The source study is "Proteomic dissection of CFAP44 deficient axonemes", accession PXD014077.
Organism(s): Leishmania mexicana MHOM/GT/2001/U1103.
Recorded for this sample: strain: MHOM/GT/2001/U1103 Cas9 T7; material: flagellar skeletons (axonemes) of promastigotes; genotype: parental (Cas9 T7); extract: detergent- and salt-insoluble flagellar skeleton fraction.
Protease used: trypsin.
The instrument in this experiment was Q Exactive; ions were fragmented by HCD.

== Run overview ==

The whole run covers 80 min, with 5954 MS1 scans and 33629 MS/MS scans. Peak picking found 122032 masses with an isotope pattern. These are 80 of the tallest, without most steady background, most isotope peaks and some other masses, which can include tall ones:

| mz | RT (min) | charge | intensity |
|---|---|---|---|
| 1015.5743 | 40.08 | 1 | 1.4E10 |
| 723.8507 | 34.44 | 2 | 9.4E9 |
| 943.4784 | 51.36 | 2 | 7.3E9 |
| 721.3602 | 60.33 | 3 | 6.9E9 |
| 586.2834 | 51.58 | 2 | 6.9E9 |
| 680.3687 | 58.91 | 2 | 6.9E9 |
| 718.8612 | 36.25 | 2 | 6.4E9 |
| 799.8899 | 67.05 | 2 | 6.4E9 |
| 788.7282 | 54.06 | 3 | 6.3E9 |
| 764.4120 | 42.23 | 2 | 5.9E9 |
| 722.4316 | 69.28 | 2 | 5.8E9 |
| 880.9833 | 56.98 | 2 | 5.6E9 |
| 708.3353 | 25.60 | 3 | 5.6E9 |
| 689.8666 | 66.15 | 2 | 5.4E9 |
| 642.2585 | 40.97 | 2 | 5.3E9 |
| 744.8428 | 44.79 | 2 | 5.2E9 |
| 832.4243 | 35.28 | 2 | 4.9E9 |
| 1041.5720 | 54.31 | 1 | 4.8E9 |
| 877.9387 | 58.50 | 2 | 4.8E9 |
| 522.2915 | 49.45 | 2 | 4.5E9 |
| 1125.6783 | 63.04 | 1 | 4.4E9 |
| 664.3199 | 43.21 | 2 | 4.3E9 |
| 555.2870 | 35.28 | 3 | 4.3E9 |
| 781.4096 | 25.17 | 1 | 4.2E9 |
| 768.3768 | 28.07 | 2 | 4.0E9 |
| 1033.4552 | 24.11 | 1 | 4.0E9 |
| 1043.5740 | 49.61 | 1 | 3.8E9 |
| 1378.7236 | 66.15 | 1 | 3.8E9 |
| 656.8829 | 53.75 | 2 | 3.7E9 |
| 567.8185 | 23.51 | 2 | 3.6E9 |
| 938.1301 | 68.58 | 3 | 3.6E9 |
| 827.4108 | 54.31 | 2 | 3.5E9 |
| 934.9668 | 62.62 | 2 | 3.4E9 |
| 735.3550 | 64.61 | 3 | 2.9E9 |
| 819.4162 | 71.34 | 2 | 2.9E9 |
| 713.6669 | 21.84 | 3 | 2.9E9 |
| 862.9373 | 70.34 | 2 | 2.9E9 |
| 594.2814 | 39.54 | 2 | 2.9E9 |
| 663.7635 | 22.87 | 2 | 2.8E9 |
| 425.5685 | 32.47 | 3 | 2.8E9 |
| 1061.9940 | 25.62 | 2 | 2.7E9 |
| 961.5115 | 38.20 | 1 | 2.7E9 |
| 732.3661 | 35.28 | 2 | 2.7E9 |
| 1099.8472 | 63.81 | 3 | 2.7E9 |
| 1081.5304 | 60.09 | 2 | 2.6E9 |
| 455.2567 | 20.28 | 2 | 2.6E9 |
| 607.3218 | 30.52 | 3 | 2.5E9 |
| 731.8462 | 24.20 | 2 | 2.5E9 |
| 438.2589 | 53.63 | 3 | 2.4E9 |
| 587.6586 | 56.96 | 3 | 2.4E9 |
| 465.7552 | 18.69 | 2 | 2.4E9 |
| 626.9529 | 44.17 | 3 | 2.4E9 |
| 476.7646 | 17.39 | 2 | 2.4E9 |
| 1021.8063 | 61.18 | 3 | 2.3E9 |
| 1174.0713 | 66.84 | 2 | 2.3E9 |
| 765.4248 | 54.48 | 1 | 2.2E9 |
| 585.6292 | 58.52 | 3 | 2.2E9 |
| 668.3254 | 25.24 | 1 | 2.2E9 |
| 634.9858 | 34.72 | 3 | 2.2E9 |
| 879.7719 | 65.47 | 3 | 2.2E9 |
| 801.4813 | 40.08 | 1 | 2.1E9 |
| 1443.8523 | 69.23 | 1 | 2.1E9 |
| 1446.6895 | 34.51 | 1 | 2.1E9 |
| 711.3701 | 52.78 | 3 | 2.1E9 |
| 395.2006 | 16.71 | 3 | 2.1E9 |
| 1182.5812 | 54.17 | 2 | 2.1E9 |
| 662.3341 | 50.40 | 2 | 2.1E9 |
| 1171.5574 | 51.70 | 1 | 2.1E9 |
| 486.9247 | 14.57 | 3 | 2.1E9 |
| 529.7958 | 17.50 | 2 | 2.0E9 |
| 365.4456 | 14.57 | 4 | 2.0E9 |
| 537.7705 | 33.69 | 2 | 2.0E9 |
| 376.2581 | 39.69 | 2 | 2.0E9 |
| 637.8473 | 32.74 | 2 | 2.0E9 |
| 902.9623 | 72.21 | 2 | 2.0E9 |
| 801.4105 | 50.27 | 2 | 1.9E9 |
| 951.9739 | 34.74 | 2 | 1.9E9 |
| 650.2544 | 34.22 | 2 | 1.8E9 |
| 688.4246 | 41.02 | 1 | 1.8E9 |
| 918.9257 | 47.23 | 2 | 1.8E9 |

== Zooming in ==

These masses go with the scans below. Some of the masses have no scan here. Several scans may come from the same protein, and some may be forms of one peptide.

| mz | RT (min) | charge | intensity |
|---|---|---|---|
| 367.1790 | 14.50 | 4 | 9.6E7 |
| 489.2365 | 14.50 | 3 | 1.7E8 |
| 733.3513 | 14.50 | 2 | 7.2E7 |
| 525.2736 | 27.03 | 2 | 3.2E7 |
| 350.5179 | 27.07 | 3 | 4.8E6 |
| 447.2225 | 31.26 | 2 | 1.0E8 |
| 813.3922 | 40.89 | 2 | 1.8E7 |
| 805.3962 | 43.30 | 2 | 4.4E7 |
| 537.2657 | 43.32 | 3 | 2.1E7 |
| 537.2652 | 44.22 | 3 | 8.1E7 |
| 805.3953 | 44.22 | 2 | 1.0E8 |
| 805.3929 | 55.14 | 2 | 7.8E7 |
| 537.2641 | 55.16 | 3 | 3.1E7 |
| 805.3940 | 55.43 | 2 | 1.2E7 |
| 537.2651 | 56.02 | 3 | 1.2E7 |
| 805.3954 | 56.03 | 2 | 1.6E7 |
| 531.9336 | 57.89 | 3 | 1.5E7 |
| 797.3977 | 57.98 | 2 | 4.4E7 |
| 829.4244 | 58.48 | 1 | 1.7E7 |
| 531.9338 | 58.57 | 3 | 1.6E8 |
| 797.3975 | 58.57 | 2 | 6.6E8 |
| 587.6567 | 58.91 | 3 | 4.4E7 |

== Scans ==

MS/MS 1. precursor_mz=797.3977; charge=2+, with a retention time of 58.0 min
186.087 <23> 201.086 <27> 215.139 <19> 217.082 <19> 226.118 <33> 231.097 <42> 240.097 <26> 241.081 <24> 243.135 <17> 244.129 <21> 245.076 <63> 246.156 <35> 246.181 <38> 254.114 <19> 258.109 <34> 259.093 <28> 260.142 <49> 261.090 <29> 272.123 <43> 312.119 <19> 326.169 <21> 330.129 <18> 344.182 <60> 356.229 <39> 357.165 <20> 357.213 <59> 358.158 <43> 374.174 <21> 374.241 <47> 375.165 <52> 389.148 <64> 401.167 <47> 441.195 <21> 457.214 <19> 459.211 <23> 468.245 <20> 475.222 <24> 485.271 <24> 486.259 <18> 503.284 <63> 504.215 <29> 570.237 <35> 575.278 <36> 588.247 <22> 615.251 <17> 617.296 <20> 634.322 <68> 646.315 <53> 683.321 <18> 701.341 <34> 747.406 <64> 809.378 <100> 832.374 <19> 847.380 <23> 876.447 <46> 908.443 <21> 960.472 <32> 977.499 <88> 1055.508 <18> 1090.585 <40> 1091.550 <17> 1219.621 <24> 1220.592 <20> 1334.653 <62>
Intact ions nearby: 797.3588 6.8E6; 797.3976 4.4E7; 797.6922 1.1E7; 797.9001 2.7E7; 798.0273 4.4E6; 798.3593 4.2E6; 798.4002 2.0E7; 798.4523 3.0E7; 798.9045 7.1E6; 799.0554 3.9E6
Proposed sequence: MKDELTELMEQVK - 99%
What each peak is: y2 at 246.181 | b2 at 260.142 | internal-ELT-H2O at 326.169 | internal-ELT at 344.182 | y3-H2O at 356.229 | y3-NH3 at 357.213 | internal-ELM at 374.174 | y3 at 374.241 | b3 at 375.165 | internal-MEQ at 389.148 | internal-DELT at 459.211 | internal-TELM at 475.222 | y4-H2O at 485.271 | y4-NH3 at 486.259 | y4 at 503.284 | b4 at 504.215 | b5 at 617.296 | y5 at 634.322 | y6 at 747.406 | b7 at 847.380 | y7 at 876.447 | b8 at 960.472 | y8 at 977.499 | y9 at 1090.585 | y10 at 1219.621 | y11 at 1334.653

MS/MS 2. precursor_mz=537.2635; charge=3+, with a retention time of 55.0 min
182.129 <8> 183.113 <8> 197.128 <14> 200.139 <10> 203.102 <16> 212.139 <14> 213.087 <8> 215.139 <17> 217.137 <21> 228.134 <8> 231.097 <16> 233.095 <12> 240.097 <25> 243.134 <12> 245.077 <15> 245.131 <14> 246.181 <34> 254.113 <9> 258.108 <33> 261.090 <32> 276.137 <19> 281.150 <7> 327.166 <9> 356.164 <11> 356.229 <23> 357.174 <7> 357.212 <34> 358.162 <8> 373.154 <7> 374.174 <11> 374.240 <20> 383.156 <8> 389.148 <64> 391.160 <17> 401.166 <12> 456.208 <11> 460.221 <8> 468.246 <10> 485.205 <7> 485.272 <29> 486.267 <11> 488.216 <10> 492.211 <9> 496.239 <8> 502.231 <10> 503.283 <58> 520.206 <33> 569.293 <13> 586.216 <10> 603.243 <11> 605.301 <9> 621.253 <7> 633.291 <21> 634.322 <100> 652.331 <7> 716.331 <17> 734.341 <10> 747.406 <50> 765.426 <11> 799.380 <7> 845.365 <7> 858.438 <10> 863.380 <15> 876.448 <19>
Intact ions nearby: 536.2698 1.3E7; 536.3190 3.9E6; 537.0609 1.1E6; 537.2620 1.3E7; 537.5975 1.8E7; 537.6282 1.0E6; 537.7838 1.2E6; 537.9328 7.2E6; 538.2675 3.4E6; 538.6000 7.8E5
Compared with scan 1, this peptide measures about 15.99 Da heavier. Recurring here: scan 1's y2, y3, y4, y5, y6 and y7. Shifted by that mass: that scan's b2 to 276.137, b3 to 391.160, b4 to 520.206, b5 to 633.291, b7 to 863.380.
Proposed sequence: M[Oxidation]KDELTELMEQVK - 99%
What each peak is: internal-LT-H2O at 197.128 | internal-QV-CO at 200.139 | internal-TE-CO at 203.102 | b2-CH4SO at 212.139 | internal-TE-H2O at 213.087 | internal-LT at 215.139 | internal-LM-CO at 217.137 | internal-QV at 228.134 | internal-TE at 231.097 | internal-ME-CO at 233.095 | internal-EQ-H2O at 240.097 | internal-EL at 243.134 | internal-DE at 245.077 | internal-LM at 245.131 | y2 at 246.181 | internal-EQ at 258.108 | internal-ME at 261.090 | b2 at 276.137 | b3-CH4SO at 327.166 | internal-ELM-H2O at 356.164 | y3-H2O at 356.229 | internal-EQV at 357.174 | y3-NH3 at 357.212 | internal-DEL at 358.162 | b3-H2O at 373.154 | internal-ELM at 374.174 | y3 at 374.240 | internal-MEQ at 389.148 | b3 at 391.160 | b4-CH4SO at 456.208 | y4-H2O at 485.272 | internal-MEQV at 488.216 | a4 at 492.211 | internal-LMEQ at 502.231 | y4 at 503.283 | b4 at 520.206 | b5-CH4SO at 569.293 | b5 at 633.291 | y5 at 634.322 | b6-H2O at 716.331 | b6 at 734.341 | y6 at 747.406 | b7-CH4SO at 799.380 | b7-H2O at 845.365 | y7-H2O at 858.438 | b7 at 863.380 | y7 at 876.448

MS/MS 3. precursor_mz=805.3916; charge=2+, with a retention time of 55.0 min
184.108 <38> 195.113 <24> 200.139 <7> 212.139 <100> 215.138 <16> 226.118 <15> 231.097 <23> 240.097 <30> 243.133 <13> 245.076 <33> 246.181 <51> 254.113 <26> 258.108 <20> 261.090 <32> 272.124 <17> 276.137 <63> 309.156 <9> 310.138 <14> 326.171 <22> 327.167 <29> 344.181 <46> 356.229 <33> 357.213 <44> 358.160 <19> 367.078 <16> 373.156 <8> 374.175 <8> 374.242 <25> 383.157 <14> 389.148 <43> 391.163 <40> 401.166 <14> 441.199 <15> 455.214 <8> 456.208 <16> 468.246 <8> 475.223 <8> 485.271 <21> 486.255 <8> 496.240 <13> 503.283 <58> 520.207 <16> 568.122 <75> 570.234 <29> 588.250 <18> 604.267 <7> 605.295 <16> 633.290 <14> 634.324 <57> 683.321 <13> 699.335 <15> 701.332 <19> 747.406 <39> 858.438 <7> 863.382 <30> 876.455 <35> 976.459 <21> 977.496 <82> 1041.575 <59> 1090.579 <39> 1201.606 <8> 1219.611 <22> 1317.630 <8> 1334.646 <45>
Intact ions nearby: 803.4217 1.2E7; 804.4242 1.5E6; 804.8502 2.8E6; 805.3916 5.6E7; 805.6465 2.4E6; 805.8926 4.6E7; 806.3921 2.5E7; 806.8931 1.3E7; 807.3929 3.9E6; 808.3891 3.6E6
The same neutral mass as scan 2, at another charge and at about the same time. The peaks in common include scan 2's b5, b7, y2, y3, y4, y5, y6 and y7.
Proposed sequence: M[Oxidation]KDELTELMEQVK - 99%
What each peak is: b2-CH4SO at 212.139 | internal-LT at 215.138 | internal-TE at 231.097 | internal-EQ-H2O at 240.097 | internal-EL at 243.133 | internal-DE at 245.076 | y2 at 246.181 | internal-EQ at 258.108 | internal-ME at 261.090 | b2 at 276.137 | internal-ELT-H2O at 326.171 | b3-CH4SO at 327.167 | internal-ELT at 344.181 | y3-H2O at 356.229 | y3-NH3 at 357.213 | internal-DEL at 358.160 | b3-H2O at 373.156 | internal-ELM at 374.175 | y3 at 374.242 | internal-MEQ at 389.148 | b3 at 391.163 | b4-CH4SO at 456.208 | internal-TELM at 475.223 | y4-H2O at 485.271 | y4-NH3 at 486.255 | y4 at 503.283 | b4 at 520.207 | a5 at 605.295 | b5 at 633.290 | y5 at 634.324 | y6 at 747.406 | y7-H2O at 858.438 | b7 at 863.382 | y7 at 876.455 | b8 at 976.459 | y8 at 977.496 | y9 at 1090.579 | y10-H2O at 1201.606 | y10 at 1219.611 | y11-NH3 at 1317.630 | y11 at 1334.646

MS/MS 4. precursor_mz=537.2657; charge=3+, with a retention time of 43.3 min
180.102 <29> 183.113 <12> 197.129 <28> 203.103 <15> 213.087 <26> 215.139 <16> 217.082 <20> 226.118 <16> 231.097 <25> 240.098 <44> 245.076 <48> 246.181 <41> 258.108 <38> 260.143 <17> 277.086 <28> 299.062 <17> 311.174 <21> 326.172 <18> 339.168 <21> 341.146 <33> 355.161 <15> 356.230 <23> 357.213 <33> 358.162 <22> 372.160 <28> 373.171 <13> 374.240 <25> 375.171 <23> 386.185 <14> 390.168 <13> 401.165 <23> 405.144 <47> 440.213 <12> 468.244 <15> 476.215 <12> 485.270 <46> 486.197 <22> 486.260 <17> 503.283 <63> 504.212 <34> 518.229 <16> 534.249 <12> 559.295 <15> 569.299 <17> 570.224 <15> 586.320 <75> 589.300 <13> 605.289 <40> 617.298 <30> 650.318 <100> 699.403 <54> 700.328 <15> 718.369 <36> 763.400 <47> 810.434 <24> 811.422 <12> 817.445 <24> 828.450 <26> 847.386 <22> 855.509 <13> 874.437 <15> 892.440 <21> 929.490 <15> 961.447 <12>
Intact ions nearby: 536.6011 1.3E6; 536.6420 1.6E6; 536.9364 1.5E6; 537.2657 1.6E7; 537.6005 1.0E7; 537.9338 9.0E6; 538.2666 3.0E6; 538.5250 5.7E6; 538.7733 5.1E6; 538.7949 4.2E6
The same precursor as scan 2, but 12 min earlier. A modification may sit on another residue here, which would move the fragments between the two sites. Recurring here: scan 2's y2, y3 and y4.
Proposed sequence: MKDELTELM[Oxidation]EQVK - 99%
What each peak is: y2 at 246.181 | b2 at 260.143 | internal-KDE-H2O at 355.161 | y3-H2O at 356.230 | y3-NH3 at 357.213 | internal-DEL at 358.162 | internal-ELM[Oxidation]-H2O at 372.160 | internal-KDE at 373.171 | y3 at 374.240 | b3 at 375.171 | internal-ELM[Oxidation] at 390.168 | internal-M[Oxidation]EQ at 405.144 | a4 at 476.215 | y4-H2O at 485.270 | b4-H2O at 486.197 | y4-NH3 at 486.260 | y4 at 503.283 | b4 at 504.212 | internal-LM[Oxidation]EQ at 518.229 | y5-CH4SO at 586.320 | a5 at 589.300 | b5 at 617.298 | y5 at 650.318 | y6-CH4SO at 699.403 | b6-H2O at 700.328 | y6 at 763.400 | y7-CH4SO at 828.450 | b7 at 847.386 | y7-H2O at 874.437 | y7 at 892.440 | y8-CH4SO at 929.490

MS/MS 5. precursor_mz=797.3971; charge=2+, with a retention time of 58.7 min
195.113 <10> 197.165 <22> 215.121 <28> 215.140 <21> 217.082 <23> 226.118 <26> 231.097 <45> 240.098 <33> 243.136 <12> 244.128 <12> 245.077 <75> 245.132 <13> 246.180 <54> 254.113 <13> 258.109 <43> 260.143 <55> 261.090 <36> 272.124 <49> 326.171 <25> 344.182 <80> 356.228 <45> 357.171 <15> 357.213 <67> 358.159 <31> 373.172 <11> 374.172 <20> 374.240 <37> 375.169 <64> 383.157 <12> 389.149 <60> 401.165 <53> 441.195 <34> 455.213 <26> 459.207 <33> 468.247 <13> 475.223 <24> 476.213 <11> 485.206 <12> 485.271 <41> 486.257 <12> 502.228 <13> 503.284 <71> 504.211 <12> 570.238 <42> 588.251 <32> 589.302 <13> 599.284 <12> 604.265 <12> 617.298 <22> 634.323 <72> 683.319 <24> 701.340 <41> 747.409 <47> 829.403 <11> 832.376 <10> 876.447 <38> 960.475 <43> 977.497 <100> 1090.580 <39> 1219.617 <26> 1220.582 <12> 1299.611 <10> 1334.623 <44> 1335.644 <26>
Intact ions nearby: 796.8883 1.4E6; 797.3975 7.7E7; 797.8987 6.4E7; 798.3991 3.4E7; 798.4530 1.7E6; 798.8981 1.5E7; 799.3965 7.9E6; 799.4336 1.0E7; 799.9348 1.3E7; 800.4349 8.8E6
The same precursor as scan 1. The peaks in common include that scan's y3, y4, y5, y6, y7, y8, y9 and y10.
Proposed sequence: MKDELTELMEQVK - 99%
What each peak is: y2 at 246.180 | b2 at 260.143 | internal-ELT-H2O at 326.171 | internal-ELT at 344.182 | y3-H2O at 356.228 | y3-NH3 at 357.213 | internal-DEL at 358.159 | internal-KDE at 373.172 | internal-ELM at 374.172 | y3 at 374.240 | b3 at 375.169 | internal-MEQ at 389.149 | internal-DELT at 459.207 | internal-TELM at 475.223 | y4-H2O at 485.271 | y4-NH3 at 486.257 | y4 at 503.284 | b4 at 504.211 | a5 at 589.302 | b5-H2O at 599.284 | b5 at 617.298 | y5 at 634.323 | y6 at 747.409 | y7 at 876.447 | b8 at 960.475 | y8 at 977.497 | y9 at 1090.580 | y10 at 1219.617

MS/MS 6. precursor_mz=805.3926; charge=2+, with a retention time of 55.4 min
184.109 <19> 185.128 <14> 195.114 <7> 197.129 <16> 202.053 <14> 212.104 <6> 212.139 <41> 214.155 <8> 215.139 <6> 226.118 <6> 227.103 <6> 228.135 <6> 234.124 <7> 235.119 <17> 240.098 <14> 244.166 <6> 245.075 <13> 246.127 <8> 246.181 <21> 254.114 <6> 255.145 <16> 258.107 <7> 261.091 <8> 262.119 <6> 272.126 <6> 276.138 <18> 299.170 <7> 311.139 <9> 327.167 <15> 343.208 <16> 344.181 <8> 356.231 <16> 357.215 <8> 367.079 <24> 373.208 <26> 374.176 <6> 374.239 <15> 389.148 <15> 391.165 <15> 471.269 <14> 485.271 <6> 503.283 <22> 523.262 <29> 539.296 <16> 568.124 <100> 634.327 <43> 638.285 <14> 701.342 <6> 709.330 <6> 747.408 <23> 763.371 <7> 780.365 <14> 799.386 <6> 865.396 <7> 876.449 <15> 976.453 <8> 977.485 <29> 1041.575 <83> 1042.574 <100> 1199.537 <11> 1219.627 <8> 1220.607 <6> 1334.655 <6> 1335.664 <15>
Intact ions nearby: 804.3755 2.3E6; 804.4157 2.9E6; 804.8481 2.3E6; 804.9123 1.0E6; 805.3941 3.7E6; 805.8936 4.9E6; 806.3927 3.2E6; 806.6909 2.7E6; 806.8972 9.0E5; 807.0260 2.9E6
The same neutral mass as scan 2, in a different charge state and at about the same time. The peaks in common include that scan's b2, b3, y2, y3, y4, y5, y6 and y7.
Proposed sequence: M[Oxidation]KDELTELMEQVK - 99%
What each peak is: b2-CH4SO at 212.139 | y2 at 246.181 | b2 at 276.138 | b3-CH4SO at 327.167 | internal-ELT at 344.181 | y3-H2O at 356.231 | y3-NH3 at 357.215 | internal-ELM at 374.176 | y3 at 374.239 | internal-MEQ at 389.148 | b3 at 391.165 | y4-H2O at 485.271 | y4 at 503.283 | y5 at 634.327 | y6 at 747.408 | b7-CH4SO at 799.386 | y7 at 876.449 | y10 at 1219.627 | y11 at 1334.655

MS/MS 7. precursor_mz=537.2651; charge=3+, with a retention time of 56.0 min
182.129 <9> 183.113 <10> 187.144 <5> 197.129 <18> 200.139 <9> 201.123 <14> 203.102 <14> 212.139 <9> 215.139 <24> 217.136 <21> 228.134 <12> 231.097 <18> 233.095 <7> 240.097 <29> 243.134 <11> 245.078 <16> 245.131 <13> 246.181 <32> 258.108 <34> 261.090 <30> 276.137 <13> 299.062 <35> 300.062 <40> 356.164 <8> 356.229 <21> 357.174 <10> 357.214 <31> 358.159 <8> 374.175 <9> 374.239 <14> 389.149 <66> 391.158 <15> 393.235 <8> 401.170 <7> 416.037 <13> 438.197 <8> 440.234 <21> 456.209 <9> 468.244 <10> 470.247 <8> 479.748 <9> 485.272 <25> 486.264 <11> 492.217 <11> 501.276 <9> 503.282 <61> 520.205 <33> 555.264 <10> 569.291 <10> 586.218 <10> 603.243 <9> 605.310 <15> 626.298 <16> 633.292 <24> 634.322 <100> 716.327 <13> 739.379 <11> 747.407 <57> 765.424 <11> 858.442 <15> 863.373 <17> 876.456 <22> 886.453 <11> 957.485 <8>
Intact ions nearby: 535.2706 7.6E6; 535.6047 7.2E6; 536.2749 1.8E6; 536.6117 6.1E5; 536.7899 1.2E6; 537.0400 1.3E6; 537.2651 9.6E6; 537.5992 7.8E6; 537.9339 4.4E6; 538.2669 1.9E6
The same precursor as scan 4, but 13 min later. A modification may sit on another residue here, which would move the fragments between the two sites. The peaks in common include scan 4's y2, y3 and y4.
Proposed sequence: M[Oxidation]KDELTELMEQVK - 99%
What each peak is: b2-CH4SO at 212.139 | y2 at 246.181 | b2 at 276.137 | internal-ELM-H2O at 356.164 | y3-H2O at 356.229 | internal-EQV at 357.174 | y3-NH3 at 357.214 | internal-DEL at 358.159 | internal-ELM at 374.175 | y3 at 374.239 | internal-MEQ at 389.149 | b3 at 391.158 | b4-CH4SO at 456.209 | y4-H2O at 485.272 | y4 at 503.282 | b4 at 520.205 | b5-CH4SO at 569.291 | b5 at 633.292 | y5 at 634.322 | b6-H2O at 716.327 | y6 at 747.407 | y7-H2O at 858.442 | b7 at 863.373 | y7 at 876.456

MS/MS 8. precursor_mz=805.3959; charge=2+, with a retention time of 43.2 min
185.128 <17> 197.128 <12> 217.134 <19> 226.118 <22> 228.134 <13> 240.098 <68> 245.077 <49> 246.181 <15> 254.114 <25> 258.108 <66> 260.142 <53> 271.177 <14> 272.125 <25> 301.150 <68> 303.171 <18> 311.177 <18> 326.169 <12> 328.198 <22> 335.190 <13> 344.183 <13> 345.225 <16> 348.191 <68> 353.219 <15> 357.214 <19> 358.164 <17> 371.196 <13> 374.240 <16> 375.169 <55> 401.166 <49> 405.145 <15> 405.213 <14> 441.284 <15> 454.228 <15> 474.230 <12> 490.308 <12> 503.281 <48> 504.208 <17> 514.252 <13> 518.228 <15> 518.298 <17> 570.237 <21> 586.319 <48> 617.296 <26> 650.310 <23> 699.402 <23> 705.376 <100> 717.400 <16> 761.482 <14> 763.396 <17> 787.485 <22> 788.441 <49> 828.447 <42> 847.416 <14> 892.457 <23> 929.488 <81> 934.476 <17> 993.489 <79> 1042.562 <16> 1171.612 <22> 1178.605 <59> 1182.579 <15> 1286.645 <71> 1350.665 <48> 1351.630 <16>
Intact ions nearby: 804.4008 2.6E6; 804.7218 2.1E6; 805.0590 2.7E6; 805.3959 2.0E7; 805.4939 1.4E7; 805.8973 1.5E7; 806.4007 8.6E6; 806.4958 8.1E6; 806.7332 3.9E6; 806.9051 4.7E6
Same neutral mass as scan 4, in a different charge state and at about the same time. Recurring here: that scan's b3, b4, b5, y2, y3, y4, y5 and y6.
Proposed sequence: MKDELTELM[Oxidation]EQVK - 99%
What each peak is: y2 at 246.181 | b2 at 260.142 | internal-ELT-H2O at 326.169 | internal-ELT at 344.183 | y3-NH3 at 357.214 | y3 at 374.240 | b3 at 375.169 | internal-M[Oxidation]EQ at 405.145 | y4 at 503.281 | b4 at 504.208 | internal-LM[Oxidation]EQ at 518.228 | y5-CH4SO at 586.319 | b5 at 617.296 | y5 at 650.310 | y6-CH4SO at 699.402 | y6 at 763.396 | y7-CH4SO at 828.447 | y8-CH4SO at 929.488 | y8 at 993.489 | y10-CH4SO at 1171.612 | y11-CH4SO at 1286.645

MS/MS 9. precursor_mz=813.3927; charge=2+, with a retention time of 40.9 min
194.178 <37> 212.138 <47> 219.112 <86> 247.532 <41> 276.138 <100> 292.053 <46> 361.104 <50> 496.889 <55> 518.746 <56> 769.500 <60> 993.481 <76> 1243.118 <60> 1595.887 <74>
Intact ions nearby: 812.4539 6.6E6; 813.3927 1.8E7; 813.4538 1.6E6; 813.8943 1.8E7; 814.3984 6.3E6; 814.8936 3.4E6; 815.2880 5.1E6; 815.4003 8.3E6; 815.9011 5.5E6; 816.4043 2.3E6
Proposed sequence: M[Oxidation]KDELTELM[Oxidation]EQVK - 60%
What each peak is: b2-CH4SO at 212.138 | b2 at 276.138 | y8 at 993.481

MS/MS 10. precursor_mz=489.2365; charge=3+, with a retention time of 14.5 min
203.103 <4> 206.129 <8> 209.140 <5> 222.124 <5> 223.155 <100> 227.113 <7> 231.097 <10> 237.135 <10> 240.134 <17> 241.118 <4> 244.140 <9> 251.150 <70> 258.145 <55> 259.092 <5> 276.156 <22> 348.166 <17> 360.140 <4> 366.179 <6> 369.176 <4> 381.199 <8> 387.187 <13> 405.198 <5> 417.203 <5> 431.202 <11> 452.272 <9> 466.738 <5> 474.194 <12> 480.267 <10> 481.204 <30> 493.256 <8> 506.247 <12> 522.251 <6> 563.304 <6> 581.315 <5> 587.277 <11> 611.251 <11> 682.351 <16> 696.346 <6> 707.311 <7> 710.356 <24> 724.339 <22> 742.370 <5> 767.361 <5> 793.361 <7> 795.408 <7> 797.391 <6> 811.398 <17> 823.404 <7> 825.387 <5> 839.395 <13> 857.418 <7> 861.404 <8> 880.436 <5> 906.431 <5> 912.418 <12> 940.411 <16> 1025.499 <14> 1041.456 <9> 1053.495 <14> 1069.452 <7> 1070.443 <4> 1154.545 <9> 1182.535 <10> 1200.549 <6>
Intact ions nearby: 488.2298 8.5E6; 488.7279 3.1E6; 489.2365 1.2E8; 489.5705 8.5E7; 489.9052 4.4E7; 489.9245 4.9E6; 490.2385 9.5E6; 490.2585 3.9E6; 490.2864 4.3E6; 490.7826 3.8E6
Proposed sequence: HLDDSRHVTEEK - 90%
What each peak is: y3²⁺ at 203.103 | internal-HV-CO at 209.140 | a2 at 223.155 | internal-TE at 231.097 | internal-HV at 237.135 | internal-SR at 244.140 | b2 at 251.150 | y2-H2O at 258.145 | internal-EE at 259.092 | y2 at 276.156 | b3-H2O at 348.166 | internal-TEE at 360.140 | b3 at 366.179 | internal-SRH at 381.199 | y3-H2O at 387.187 | y3 at 405.198 | b7²⁺ at 431.202 | internal-DDSR at 474.194 | internal-SRHV at 480.267 | b4 at 481.204 | y8²⁺ at 493.256 | y4 at 506.247 | b9-H2O²⁺ at 522.251 | a6 at 696.346 | b6-NH3 at 707.311 | b6 at 724.339 | y6 at 742.370 | b7 at 861.404

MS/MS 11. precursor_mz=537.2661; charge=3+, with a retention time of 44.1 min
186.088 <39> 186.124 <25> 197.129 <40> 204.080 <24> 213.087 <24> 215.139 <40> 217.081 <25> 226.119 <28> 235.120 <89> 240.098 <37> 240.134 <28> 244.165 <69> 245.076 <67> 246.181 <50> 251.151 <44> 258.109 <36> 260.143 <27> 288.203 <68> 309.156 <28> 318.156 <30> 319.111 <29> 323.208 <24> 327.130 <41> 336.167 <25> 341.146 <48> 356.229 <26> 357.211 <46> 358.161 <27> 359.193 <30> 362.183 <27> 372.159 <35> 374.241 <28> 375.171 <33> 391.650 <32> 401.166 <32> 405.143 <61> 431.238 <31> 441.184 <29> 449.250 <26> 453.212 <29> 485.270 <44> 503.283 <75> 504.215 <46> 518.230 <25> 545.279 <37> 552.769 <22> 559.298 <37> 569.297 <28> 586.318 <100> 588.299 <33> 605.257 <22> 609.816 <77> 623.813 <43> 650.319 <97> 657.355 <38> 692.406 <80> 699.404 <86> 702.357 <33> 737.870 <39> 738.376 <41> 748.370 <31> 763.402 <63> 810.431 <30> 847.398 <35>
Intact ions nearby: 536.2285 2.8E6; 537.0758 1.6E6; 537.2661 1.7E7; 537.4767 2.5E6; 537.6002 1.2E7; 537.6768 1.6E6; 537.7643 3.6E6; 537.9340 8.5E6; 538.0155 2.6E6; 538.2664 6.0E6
The same neutral mass as scan 8, in a different charge state. The peaks in common include that scan's b2, b3, b4, y2, y3, y4, y5 and y6.
Proposed sequence: MKDELTELM[Oxidation]EQVK - 99%
What each peak is: y2 at 246.181 | b2 at 260.143 | b5²⁺ at 309.156 | y3-H2O at 356.229 | y3-NH3 at 357.211 | internal-DEL at 358.161 | y3 at 374.241 | b3 at 375.171 | internal-M[Oxidation]EQ at 405.143 | y4-H2O at 485.270 | y4 at 503.283 | b4 at 504.215 | internal-LM[Oxidation]EQ at 518.230 | y9-NH3²⁺ at 545.279 | y5-CH4SO at 586.318 | y5 at 650.319 | y6-CH4SO at 699.404 | y6 at 763.402 | b7 at 847.398

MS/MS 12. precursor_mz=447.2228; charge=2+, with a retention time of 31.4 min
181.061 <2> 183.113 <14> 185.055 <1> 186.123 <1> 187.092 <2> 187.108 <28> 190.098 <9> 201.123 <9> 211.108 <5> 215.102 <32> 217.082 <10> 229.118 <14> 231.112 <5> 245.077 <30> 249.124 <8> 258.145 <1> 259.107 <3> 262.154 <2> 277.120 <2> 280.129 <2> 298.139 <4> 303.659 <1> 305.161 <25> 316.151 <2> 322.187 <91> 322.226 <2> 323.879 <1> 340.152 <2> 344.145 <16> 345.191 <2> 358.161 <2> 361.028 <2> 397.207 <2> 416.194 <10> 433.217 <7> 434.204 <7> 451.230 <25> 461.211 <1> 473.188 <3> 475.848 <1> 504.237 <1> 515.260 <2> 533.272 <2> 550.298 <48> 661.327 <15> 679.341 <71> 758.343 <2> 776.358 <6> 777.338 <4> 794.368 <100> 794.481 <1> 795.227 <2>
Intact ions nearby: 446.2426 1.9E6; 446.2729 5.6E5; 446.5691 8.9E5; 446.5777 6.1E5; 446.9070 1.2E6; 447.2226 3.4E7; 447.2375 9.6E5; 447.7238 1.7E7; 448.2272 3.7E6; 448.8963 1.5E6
Proposed sequence: VDEVEFR - 99%
What each peak is: a2 at 187.108 | internal-EV-CO at 201.123 | internal-EV-H2O at 211.108 | b2 at 215.102 | internal-DE-CO at 217.082 | internal-EV at 229.118 | internal-DE at 245.077 | internal-EF-CO at 249.124 | internal-EF-H2O at 259.107 | internal-EF at 277.120 | y2-NH3 at 305.161 | a3 at 316.151 | y2 at 322.187 | internal-EVE-H2O at 340.152 | b3 at 344.145 | internal-EVE at 358.161 | y3-H2O at 433.217 | y3-NH3 at 434.204 | y3 at 451.230 | internal-DEVE at 473.188 | y4-NH3 at 533.272 | y4 at 550.298 | y5-H2O at 661.327 | y5 at 679.341 | y6-H2O at 776.358 | y6-NH3 at 777.338 | y6 at 794.368

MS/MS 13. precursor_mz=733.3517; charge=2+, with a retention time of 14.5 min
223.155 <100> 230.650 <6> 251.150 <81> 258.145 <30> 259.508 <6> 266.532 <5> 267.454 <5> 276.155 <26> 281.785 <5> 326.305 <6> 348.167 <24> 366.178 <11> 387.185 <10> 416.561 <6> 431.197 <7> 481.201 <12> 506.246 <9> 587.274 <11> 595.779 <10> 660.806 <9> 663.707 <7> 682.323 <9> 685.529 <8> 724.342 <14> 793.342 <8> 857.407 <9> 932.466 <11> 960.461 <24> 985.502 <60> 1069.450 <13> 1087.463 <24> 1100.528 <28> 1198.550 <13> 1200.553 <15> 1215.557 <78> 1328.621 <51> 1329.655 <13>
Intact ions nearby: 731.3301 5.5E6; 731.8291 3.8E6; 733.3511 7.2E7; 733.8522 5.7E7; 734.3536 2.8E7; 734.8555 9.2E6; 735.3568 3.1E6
The same neutral mass as scan 10, at another charge and at about the same time. Shared peaks include scan 10's b2, b3, b4, b6, b7²⁺, y2 and y4.
Proposed sequence: HLDDSRHVTEEK - 90%
What each peak is: a2 at 223.155 | b2 at 251.150 | y2-H2O at 258.145 | y2 at 276.155 | b3-H2O at 348.167 | b3 at 366.178 | y3-H2O at 387.185 | b7²⁺ at 431.197 | b4 at 481.201 | y4 at 506.246 | b10-NH3²⁺ at 587.274 | b10²⁺ at 595.779 | b6 at 724.342 | a8 at 932.466 | b8 at 960.461 | y8 at 985.502 | y9 at 1100.528 | y10-NH3 at 1198.550 | y10 at 1215.557 | y11 at 1328.621

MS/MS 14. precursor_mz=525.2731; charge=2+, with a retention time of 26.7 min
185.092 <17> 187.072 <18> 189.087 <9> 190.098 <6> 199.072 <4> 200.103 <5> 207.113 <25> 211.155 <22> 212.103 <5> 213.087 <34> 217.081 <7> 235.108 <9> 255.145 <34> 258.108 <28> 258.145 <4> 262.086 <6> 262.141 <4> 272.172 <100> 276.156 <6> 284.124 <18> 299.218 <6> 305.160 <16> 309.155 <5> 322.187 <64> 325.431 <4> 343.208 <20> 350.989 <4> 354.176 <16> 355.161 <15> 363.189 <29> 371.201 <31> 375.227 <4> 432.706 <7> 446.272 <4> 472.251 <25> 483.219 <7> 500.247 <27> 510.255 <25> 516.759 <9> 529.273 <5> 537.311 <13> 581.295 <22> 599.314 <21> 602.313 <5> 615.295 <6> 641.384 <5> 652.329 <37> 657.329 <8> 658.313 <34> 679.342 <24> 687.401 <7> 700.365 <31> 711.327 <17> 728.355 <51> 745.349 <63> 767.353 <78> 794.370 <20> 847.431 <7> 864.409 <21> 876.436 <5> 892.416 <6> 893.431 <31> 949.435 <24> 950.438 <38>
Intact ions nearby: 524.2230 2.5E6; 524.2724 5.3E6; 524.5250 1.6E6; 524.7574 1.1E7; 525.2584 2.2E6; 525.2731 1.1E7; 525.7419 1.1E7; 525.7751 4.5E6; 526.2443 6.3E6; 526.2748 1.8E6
Compared with scan 12, this peptide measures about 156.10 Da heavier. The peaks in common include that scan's y2, y5 and y6. Moved by the same mass: that scan's b2 to 371.201 (b3 here), b3 to 500.247 (b4 here).
Proposed sequence: RVDEVEFR - 99%
What each peak is: y2-NH3 at 305.160 | y2 at 322.187 | a3 at 343.208 | b3-NH3 at 354.176 | b3 at 371.201 | a4 at 472.251 | b4-NH3 at 483.219 | b4 at 500.247 | precursor-NH3²⁺ at 516.759 | b5-H2O at 581.295 | b5 at 599.314 | y5 at 679.342 | a6 at 700.365 | b6-NH3 at 711.327 | b6 at 728.355 | y6 at 794.370 | y7 at 893.431
Another precursor seems to contribute: DAPDAAFSEK, charge 2, m/z 525.74; its peaks: b2 at 187.072 | y2 at 276.156 | b3 at 284.124 | y3 at 363.189 | y4 at 510.255 | y6 at 652.329 | y7 at 767.353 | y8 at 864.409

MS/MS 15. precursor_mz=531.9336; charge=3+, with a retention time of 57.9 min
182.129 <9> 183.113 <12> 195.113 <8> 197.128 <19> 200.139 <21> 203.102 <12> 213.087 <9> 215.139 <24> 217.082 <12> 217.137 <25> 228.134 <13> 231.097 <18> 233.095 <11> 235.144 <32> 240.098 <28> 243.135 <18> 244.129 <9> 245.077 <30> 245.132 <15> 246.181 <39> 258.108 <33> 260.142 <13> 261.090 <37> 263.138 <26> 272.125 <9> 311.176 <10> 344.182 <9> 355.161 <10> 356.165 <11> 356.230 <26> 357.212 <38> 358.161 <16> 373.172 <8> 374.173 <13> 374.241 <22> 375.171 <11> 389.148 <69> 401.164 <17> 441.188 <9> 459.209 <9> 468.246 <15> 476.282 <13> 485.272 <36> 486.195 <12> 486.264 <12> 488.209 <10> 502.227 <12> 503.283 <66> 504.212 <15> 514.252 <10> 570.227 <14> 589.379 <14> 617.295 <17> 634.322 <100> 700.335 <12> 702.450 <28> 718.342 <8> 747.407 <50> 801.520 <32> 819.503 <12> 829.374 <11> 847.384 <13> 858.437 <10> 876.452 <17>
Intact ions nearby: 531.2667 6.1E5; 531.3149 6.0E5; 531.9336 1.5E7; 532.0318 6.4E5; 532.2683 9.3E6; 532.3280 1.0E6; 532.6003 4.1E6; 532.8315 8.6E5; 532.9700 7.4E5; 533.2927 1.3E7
Same neutral mass as scan 5, at another charge. The peaks in common include that scan's b4, b5, y2, y3, y4, y5, y6 and y7.
Proposed sequence: MKDELTELMEQVK - 99%
What each peak is: internal-LT-H2O at 197.128 | internal-QV-CO at 200.139 | internal-TE-CO at 203.102 | internal-TE-H2O at 213.087 | internal-LT at 215.139 | internal-DE-CO at 217.082 | internal-LM-CO at 217.137 | internal-QV at 228.134 | internal-TE at 231.097 | internal-ME-CO at 233.095 | internal-EQ-H2O at 240.098 | internal-EL at 243.135 | internal-KD at 244.129 | internal-DE at 245.077 | internal-LM at 245.132 | y2 at 246.181 | internal-EQ at 258.108 | b2 at 260.142 | internal-ME at 261.090 | internal-ELT at 344.182 | internal-KDE-H2O at 355.161 | internal-ELM-H2O at 356.165 | y3-H2O at 356.230 | y3-NH3 at 357.212 | internal-DEL at 358.161 | internal-KDE at 373.172 | internal-ELM at 374.173 | y3 at 374.241 | b3 at 375.171 | internal-MEQ at 389.148 | internal-DELT at 459.209 | y4-H2O at 485.272 | y4 at 503.283 | b4 at 504.212 | b5 at 617.295 | y5 at 634.322 | b6-H2O at 700.335 | b6 at 718.342 | y6 at 747.407 | b7-H2O at 829.374 | b7 at 847.384 | y7-H2O at 858.437 | y7 at 876.452

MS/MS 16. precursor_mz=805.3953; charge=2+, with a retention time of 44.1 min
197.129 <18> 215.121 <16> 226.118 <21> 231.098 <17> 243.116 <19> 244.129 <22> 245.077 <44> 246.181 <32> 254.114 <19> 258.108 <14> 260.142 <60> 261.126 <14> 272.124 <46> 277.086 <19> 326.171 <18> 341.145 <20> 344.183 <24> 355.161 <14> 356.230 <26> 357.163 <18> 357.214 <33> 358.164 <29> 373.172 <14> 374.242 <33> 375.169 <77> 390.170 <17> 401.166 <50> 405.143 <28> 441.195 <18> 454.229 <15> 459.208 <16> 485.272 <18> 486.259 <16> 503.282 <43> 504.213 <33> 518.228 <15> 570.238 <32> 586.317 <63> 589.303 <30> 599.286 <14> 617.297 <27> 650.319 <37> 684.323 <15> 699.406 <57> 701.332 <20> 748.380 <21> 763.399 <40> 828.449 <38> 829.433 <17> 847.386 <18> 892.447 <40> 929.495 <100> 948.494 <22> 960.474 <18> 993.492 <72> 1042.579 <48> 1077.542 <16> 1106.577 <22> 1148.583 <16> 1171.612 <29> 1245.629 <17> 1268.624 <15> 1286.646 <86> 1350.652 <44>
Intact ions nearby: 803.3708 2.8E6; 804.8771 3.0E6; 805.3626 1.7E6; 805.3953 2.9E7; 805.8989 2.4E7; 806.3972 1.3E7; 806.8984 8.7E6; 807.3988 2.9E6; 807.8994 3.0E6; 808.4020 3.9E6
The same neutral mass as scan 11, at another charge and at about the same time. Shared peaks include that scan's b3, b4, b7, y2, y3, y4, y5 and y6.
Proposed sequence: MKDELTELM[Oxidation]EQVK - 99%
What each peak is: b2-NH3 at 243.116 | y2 at 246.181 | b2 at 260.142 | internal-ELT-H2O at 326.171 | internal-ELT at 344.183 | internal-KDE-H2O at 355.161 | y3-H2O at 356.230 | b3-H2O at 357.163 | y3-NH3 at 357.214 | internal-DEL at 358.164 | internal-KDE at 373.172 | y3 at 374.242 | b3 at 375.169 | internal-ELM[Oxidation] at 390.170 | internal-M[Oxidation]EQ at 405.143 | internal-DELT at 459.208 | y4-H2O at 485.272 | y4-NH3 at 486.259 | y4 at 503.282 | b4 at 504.213 | internal-LM[Oxidation]EQ at 518.228 | y5-CH4SO at 586.317 | a5 at 589.303 | b5-H2O at 599.286 | b5 at 617.297 | y5 at 650.319 | y6-CH4SO at 699.406 | y6 at 763.399 | y7-CH4SO at 828.449 | b7 at 847.386 | y7 at 892.447 | y8-CH4SO at 929.495 | b8 at 960.474 | y8 at 993.492 | y9-CH4SO at 1042.579 | y9 at 1106.577 | y11-CH4SO at 1286.646 | y11 at 1350.652
Another precursor seems to contribute: DSYPAESLGQLSSEK, charge 2, m/z 805.88; its peaks: y7 at 748.380 | y9 at 948.494 | y10 at 1077.542 | y11 at 1148.583 | y12 at 1245.629

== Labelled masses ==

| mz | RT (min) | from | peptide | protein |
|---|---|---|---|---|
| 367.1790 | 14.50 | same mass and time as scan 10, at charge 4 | HLDDSRHVTEEK | Uncharacterized protein (E9AVQ7) |
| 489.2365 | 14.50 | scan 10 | HLDDSRHVTEEK | Uncharacterized protein (E9AVQ7) |
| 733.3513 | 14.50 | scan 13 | HLDDSRHVTEEK | Uncharacterized protein (E9AVQ7) |
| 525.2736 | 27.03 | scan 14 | RVDEVEFR | Uncharacterized protein (E9AVQ7) |
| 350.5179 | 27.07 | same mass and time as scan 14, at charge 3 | RVDEVEFR | Uncharacterized protein (E9AVQ7) |
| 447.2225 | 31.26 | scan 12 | VDEVEFR | Uncharacterized protein (E9AVQ7) |
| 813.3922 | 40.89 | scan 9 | M[Oxidation]KDELTELM[Oxidation]EQVK (uncertain) | Uncharacterized protein (E9AVQ7), if the peptide is right |
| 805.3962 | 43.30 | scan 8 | MKDELTELM[Oxidation]EQVK | Uncharacterized protein (E9AVQ7) |
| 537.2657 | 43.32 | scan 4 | MKDELTELM[Oxidation]EQVK | Uncharacterized protein (E9AVQ7) |
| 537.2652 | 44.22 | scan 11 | MKDELTELM[Oxidation]EQVK | Uncharacterized protein (E9AVQ7) |
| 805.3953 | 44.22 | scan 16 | MKDELTELM[Oxidation]EQVK | Uncharacterized protein (E9AVQ7) |
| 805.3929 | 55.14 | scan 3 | M[Oxidation]KDELTELMEQVK | Uncharacterized protein (E9AVQ7) |
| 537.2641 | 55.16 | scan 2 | M[Oxidation]KDELTELMEQVK | Uncharacterized protein (E9AVQ7) |
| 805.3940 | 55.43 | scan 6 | M[Oxidation]KDELTELMEQVK | Uncharacterized protein (E9AVQ7) |
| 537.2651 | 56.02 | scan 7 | M[Oxidation]KDELTELMEQVK | Uncharacterized protein (E9AVQ7) |
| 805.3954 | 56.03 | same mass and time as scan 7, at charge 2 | M[Oxidation]KDELTELMEQVK | Uncharacterized protein (E9AVQ7) |
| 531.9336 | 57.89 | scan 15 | MKDELTELMEQVK | Uncharacterized protein (E9AVQ7) |
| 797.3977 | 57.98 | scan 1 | MKDELTELMEQVK | Uncharacterized protein (E9AVQ7) |
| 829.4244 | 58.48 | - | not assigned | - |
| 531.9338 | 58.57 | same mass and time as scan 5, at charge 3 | MKDELTELMEQVK | Uncharacterized protein (E9AVQ7) |
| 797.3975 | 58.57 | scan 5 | MKDELTELMEQVK | Uncharacterized protein (E9AVQ7) |
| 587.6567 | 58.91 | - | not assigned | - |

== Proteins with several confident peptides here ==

- Scans 1, 2, 3, 4, 5, 6, 7, 8, 10, 11, 12, 13, 14, 15 and 16: 4 peptides of Uncharacterized protein (LMXM_22_0730, E9AVQ7). These scans cover residues 318-325, 333-345 and 350-361 of its 416 residues. Scan 9 may belong here too.